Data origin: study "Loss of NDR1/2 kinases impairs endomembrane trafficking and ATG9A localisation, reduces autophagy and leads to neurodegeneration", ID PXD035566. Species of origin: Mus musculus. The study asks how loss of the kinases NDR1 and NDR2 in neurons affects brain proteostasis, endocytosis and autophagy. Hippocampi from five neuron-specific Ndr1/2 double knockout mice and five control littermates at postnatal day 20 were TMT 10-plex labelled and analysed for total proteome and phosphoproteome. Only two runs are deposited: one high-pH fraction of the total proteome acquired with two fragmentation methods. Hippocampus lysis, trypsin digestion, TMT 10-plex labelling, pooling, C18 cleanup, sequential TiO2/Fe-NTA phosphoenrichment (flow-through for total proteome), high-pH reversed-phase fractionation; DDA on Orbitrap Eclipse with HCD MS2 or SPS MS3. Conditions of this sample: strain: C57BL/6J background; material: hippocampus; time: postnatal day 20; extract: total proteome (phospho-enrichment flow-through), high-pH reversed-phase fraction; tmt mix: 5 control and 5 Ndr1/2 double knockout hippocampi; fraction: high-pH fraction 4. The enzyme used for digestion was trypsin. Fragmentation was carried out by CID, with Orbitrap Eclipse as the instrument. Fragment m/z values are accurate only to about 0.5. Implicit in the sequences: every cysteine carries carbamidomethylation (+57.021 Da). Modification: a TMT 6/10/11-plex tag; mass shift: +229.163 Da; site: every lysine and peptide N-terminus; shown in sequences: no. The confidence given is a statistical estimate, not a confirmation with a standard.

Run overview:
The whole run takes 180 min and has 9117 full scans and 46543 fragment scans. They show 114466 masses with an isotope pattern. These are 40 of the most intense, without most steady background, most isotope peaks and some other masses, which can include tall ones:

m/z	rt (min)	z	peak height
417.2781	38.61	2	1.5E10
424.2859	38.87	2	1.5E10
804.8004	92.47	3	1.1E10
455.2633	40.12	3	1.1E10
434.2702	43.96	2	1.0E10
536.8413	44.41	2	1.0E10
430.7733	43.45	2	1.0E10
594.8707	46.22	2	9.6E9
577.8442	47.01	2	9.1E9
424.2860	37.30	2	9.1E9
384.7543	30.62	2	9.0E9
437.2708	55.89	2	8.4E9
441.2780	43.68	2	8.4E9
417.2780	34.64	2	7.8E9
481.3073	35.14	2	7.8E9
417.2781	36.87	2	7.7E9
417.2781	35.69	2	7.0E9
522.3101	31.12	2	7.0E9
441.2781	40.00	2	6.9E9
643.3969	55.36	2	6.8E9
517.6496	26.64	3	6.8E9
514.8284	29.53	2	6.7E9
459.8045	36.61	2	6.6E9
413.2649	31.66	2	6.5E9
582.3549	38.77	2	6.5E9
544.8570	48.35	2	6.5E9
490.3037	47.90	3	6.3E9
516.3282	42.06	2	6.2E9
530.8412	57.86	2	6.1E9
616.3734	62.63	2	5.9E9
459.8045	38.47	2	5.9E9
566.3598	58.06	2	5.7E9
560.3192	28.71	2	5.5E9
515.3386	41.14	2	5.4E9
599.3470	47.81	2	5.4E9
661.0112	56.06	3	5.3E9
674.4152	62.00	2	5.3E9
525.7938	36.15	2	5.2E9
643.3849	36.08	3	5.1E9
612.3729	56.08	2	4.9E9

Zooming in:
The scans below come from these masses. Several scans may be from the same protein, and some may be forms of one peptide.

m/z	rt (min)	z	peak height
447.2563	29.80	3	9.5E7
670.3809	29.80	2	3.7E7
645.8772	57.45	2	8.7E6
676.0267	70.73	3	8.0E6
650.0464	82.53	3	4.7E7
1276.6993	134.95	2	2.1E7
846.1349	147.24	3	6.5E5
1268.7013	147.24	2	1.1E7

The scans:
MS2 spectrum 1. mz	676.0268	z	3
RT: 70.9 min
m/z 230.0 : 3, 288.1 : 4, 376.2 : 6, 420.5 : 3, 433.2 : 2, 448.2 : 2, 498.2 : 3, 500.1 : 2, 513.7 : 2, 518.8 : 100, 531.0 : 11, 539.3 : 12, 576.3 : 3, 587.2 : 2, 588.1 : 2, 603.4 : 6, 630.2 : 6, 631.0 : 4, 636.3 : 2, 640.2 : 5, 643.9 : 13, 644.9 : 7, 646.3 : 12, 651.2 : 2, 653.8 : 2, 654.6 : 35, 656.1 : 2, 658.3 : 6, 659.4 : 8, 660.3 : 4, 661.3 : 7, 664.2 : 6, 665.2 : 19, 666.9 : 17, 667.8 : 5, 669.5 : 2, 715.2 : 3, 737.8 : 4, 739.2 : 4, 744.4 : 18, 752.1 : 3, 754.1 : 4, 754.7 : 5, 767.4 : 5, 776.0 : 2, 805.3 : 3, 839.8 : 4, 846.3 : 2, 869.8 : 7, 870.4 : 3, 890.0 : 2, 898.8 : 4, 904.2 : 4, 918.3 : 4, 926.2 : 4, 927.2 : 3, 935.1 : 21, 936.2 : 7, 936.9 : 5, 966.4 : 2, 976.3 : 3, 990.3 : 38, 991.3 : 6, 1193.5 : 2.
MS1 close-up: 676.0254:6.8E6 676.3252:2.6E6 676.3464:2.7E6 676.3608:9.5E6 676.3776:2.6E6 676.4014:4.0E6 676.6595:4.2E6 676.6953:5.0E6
Matched peaks: y1 +K at 376.2, y2 +Y at 539.3, y3 +D at 654.6, y4 +I at 767.4, y6^2 +LR at 518.8, y7^2 +D at 576.3, b7 at 990.3, b9^2 +LR at 630.2, b11^2 +ID at 744.4, y3-18 at 636.3, b7 iso1 at 991.3
Likeliest peptide: CEPASTDLRIDYK
Certainty: very high, 99%

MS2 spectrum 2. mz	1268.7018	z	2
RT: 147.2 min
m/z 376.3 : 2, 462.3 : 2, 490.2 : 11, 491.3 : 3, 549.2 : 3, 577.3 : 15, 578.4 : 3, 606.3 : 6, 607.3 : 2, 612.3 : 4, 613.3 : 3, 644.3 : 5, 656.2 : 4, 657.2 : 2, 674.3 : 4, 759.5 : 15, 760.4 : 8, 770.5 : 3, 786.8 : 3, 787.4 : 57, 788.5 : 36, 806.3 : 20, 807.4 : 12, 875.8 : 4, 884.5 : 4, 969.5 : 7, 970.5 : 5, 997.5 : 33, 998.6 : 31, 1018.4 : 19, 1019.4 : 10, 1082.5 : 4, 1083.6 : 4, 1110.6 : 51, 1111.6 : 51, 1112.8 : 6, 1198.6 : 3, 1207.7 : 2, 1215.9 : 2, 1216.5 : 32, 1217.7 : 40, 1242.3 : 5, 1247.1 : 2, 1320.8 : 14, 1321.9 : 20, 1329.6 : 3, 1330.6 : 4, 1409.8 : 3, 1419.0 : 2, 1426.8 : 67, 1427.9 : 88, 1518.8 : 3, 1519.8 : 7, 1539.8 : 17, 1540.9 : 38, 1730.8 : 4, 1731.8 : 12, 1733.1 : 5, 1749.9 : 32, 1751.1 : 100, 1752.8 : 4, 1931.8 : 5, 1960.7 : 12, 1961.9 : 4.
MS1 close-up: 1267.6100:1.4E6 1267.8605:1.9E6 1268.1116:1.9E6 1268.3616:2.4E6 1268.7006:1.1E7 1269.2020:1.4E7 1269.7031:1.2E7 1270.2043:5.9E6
Matched peaks: y1 +K at 376.3, y3 +TE at 606.3, y5 +AE at 806.3, y7 +PD at 1018.4, y9 +PT at 1216.5, y10 +L at 1329.6, y11 +P at 1426.8, y12 +L at 1539.8, y12^2 at 770.5, y14 +PI at 1749.9, b2 +ME at 490.2, b3 +S at 577.3, b4 +P at 674.3, b5 +I at 787.4, b6 +P at 884.5, b7 +I at 997.5, b8 +L at 1110.6, b9 +P at 1207.7, b10 +L at 1320.8, b12 +PT at 1518.8, b14 +PD at 1730.8, y9-18 at 1198.6, y11-17 at 1409.8, y14-18 at 1731.8, b4-18 at 656.2, a2 at 462.3, a3 at 549.2, a5 at 759.5, a7 at 969.5, a8 at 1082.5, b2 iso1 at 491.3, b3 iso1 at 578.4, y3 iso1 at 607.3, b5 iso1 at 788.5, y5 iso1 at 807.4, y7 iso1 at 1019.4
Likeliest peptide: MESPIPILPLPTPDAETEK
Certainty: very high, 99%

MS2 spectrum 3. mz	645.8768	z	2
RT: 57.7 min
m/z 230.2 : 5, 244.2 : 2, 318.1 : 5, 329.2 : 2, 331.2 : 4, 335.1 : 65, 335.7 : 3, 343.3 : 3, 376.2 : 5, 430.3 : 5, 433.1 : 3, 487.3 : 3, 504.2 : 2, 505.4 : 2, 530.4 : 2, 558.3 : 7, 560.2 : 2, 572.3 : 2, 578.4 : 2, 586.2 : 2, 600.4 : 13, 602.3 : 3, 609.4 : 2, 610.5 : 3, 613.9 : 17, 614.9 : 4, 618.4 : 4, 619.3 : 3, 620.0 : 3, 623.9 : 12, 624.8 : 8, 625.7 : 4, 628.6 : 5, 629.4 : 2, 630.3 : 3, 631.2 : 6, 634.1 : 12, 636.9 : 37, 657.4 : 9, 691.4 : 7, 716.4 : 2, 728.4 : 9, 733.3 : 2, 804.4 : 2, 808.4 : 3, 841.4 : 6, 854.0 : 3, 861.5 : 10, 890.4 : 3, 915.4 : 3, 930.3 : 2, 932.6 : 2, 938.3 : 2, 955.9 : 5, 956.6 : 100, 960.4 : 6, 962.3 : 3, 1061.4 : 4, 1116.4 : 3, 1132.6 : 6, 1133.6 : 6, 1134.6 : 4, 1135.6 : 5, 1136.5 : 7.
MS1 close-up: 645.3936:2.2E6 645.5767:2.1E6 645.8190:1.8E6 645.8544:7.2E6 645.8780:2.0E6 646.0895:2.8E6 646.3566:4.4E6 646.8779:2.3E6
Matched peaks: y3 +PGR at 329.2, y5 +QT at 558.3, b1 +T at 331.2, b4-17 at 716.4, b5 or y7 at 861.5, parent-18^2 at 636.9
Likeliest peptide: TVRFQTPGR
Certainty: high, 90%

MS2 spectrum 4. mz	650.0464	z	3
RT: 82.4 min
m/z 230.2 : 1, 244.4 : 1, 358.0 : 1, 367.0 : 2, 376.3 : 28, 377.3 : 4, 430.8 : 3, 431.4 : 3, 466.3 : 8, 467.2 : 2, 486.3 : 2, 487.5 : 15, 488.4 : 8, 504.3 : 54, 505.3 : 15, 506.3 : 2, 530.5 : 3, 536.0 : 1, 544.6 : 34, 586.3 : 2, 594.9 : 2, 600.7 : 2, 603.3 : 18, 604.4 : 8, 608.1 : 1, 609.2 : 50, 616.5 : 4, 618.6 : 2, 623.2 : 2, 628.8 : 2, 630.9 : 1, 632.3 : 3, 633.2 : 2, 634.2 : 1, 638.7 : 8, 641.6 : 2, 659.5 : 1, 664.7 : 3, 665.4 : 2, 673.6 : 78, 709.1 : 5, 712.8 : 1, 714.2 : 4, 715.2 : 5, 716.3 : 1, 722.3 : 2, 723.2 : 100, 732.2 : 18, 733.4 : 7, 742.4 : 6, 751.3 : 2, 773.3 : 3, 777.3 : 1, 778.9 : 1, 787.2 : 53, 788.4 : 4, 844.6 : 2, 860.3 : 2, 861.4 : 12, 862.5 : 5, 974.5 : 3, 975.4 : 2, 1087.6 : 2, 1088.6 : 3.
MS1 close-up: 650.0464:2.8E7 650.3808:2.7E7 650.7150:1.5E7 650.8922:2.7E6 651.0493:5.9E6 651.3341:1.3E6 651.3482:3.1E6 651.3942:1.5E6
Matched peaks: y1 +K at 376.3, y2 +Q at 504.3, y3 +V at 603.3, y4 +E at 732.2, y5 +E at 861.4, y7 +NL at 1088.6, y11^2 at 742.4, b2 +HV at 466.3, b6^2 at 430.8, b8 +NL at 1087.6, b9^2 +E at 609.2, b10^2 +E at 673.6, b11^2 +V at 723.2, b12^2 +Q at 787.2, y2-18 at 486.3, y3-17 at 586.3, b4-18 at 632.3, y6^2 or b7^2 at 487.5, y7^2 or b8^2 at 544.6, y1 iso1 at 377.3, b2 iso1 at 467.2, y2 iso1 at 505.3, y3 iso1 at 604.4, y4 iso1 at 733.4, y5 iso1 at 862.5
Likeliest peptide: HVPSPLNLEEVQK
Certainty: very high, 99%

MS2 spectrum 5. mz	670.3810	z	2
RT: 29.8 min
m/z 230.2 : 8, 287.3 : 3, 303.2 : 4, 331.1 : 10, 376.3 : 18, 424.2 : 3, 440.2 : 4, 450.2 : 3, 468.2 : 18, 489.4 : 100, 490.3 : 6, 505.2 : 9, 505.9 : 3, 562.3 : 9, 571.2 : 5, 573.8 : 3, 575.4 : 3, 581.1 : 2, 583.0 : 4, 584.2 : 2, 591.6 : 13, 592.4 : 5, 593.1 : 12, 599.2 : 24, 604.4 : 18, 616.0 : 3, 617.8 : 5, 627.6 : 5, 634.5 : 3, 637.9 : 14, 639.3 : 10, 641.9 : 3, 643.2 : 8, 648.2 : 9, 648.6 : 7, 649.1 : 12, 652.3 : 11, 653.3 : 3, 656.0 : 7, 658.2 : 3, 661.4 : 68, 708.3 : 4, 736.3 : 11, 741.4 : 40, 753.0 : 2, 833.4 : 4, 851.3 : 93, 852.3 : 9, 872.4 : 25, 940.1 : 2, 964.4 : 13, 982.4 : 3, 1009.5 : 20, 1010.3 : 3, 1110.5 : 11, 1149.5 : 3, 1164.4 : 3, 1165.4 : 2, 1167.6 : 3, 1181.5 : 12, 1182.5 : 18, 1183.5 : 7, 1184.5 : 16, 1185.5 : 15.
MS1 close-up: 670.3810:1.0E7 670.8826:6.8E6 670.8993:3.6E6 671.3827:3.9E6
Matched peaks: y1 +K at 376.3, y2 +L at 489.4, y3 +D at 604.4, y4 +H at 741.4, y5 +M at 872.4, y6 +H at 1009.5, y6^2 at 505.2, b1 +T at 331.1, b2 +H at 468.2, b3 +M at 599.2, b4 +H at 736.3, b5 +D at 851.3, b6 +L at 964.4, b2-18 at 450.2, b5-18 at 833.4, a1 at 303.2, a2 at 440.2, a3 at 571.2, parent-18^2 at 661.4, y2 iso1 at 490.3, b5 iso1 at 852.3, y6 iso1 at 1010.3
Likeliest peptide: THMHDLK
Certainty: very high, 99%

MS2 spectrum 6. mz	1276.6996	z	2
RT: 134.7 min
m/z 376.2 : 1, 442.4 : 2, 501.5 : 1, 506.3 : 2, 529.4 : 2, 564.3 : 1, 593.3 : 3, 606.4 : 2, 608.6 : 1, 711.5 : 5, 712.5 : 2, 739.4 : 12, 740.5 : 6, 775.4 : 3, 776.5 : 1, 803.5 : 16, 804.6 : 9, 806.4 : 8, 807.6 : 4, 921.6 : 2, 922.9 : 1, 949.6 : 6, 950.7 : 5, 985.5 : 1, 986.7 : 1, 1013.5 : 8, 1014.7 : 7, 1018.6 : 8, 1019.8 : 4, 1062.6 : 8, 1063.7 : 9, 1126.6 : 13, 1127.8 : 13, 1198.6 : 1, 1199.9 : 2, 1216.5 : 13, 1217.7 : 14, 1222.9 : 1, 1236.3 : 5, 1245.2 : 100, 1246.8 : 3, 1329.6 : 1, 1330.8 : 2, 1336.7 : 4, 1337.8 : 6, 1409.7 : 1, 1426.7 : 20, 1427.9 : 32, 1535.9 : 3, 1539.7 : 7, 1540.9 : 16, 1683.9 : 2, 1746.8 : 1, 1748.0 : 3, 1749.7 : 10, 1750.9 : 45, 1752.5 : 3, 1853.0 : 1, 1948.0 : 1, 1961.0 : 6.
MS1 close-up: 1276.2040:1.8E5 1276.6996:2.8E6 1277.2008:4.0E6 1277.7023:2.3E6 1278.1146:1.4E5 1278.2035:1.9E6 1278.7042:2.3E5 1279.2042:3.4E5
Compared with scan 2, the neutral mass is about 16.00 Da heavier. The peaks in common include that scan's y1, y3, y5, y7, y9, y11, y12 and y14. Moved by the same mass: scan 2's b3 to 593.3, b5 to 803.5, b7 to 1013.5, b8 to 1126.6, b10 to 1336.7.
Matched peaks: y1 +K at 376.2, y3 +TE at 606.4, y5 +AE at 806.4, y7 +PD at 1018.6, y9 +PT at 1216.5, y11 +PL at 1426.7, y12 +L at 1539.7, y14 +PI at 1749.7, b3 +M[Oxidation]ES at 593.3, b5 +PI at 803.5, b7 +PI at 1013.5, b8 +L at 1126.6, b10 +PL at 1336.7, y9-18 at 1198.6, a5 at 775.4, b5 iso1 at 804.6
Likeliest peptide: M[Oxidation]ESPIPILPLPTPDAETEK
Certainty: very high, 99%

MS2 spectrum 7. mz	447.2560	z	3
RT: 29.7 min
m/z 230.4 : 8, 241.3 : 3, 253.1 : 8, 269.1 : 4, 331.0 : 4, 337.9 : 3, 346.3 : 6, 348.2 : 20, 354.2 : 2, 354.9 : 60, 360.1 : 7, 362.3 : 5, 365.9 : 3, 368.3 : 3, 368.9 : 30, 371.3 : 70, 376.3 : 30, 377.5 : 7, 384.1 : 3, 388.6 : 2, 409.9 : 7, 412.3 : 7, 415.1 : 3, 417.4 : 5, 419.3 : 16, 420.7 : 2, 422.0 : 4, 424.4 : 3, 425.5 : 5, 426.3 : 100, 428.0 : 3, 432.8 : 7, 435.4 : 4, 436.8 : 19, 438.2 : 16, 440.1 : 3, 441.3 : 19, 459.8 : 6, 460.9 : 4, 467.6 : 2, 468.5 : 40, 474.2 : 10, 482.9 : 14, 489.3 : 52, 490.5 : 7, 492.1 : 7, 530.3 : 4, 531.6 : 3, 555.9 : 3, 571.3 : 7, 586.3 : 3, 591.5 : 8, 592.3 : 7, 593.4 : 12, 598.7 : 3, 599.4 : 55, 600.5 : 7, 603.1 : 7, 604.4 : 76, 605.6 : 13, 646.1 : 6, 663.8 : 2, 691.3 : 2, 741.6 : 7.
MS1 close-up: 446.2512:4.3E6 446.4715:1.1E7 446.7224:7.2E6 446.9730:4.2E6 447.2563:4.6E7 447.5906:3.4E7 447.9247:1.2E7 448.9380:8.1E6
Same neutral mass as scan 5, in a different charge state and at about the same time. Recurring here: that scan's b3, y1, y2 and y3.
Matched peaks: y1 +K at 376.3, y2 +L at 489.3, y3 +D at 604.4, y4^2 +H at 371.3, y5^2 +M at 436.8, b3 +THM at 599.4, b4^2 +H at 368.9, b5^2 +D at 426.3, b6^2 +L at 482.9, a3 at 571.3, parent-18^3 at 441.3, y1 iso1 at 377.5, y2 iso1 at 490.5, b3 iso1 at 600.5
Likeliest peptide: THMHDLK
Certainty: very high, 99%

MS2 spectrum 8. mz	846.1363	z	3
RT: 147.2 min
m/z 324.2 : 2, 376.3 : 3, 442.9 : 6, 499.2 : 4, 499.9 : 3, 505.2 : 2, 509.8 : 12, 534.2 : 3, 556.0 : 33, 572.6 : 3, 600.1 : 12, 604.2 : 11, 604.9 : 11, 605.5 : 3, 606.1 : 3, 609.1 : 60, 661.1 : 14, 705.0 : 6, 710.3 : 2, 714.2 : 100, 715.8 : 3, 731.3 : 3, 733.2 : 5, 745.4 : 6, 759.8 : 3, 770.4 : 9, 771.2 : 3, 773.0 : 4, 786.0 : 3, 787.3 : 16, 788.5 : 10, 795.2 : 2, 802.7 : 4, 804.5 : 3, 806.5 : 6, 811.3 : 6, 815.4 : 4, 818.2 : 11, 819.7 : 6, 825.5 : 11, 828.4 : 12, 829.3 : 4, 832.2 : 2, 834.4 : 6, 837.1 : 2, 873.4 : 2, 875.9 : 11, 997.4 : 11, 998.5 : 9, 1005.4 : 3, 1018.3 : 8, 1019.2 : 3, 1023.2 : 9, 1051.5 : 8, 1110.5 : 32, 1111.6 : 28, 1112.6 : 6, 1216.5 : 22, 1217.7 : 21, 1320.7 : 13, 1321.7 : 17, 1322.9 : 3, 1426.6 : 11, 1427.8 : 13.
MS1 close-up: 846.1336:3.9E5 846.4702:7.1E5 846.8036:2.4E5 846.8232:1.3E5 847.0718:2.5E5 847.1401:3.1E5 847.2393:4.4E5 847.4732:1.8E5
Same neutral mass as scan 2, at another charge and at about the same time. Shared peaks include that scan's b7, b8, b10, y1, y7, y9, y11 and y12^2.
Matched peaks: y1 +K at 376.3, y2 +E at 505.2, y7 at 1018.3, y7^2 at 509.8, y9 +PT at 1216.5, y9^2 at 609.1, y11 +PL at 1426.6, y11^2 at 714.2, y12^2 +L at 770.4, y14^2 +PI at 875.9, b5 at 787.3, b7 +PI at 997.4, b8 +L at 1110.5, b8^2 at 556.0, b9^2 +P at 604.2, b10 +L at 1320.7, b10^2 at 661.1, b12^2 +PT at 759.8, y7 iso1 at 1019.2, b8 iso1 at 1111.6
Likeliest peptide: MESPIPILPLPTPDAETEK
Certainty: very high, 99%

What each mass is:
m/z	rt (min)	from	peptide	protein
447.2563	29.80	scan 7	THMHDLK	Septin5
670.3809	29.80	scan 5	THMHDLK	Septin5
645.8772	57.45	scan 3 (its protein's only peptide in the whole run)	TVRFQTPGR	Ccdc8 (rests on one peptide)
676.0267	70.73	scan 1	CEPASTDLRIDYK	Sgip1
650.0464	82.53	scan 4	HVPSPLNLEEVQK	Sgip1
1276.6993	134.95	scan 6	M[Oxidation]ESPIPILPLPTPDAETEK	Septin5
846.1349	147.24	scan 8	MESPIPILPLPTPDAETEK	Septin5
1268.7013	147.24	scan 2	MESPIPILPLPTPDAETEK	Septin5

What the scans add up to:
- Scans 1 and 4: 2 peptides of SH3-containing GRB2-like protein 3-interacting protein 1 (Sgip1, Q8VD37). These scans cover residues 368-380 and 674-686 of its 806 residues.
- Scans 2, 5, 6, 7 and 8: 2 peptides of Septin-5 (Septin5, Q9Z2Q6). These scans cover residues 290-296 and 325-343 of its 369 residues.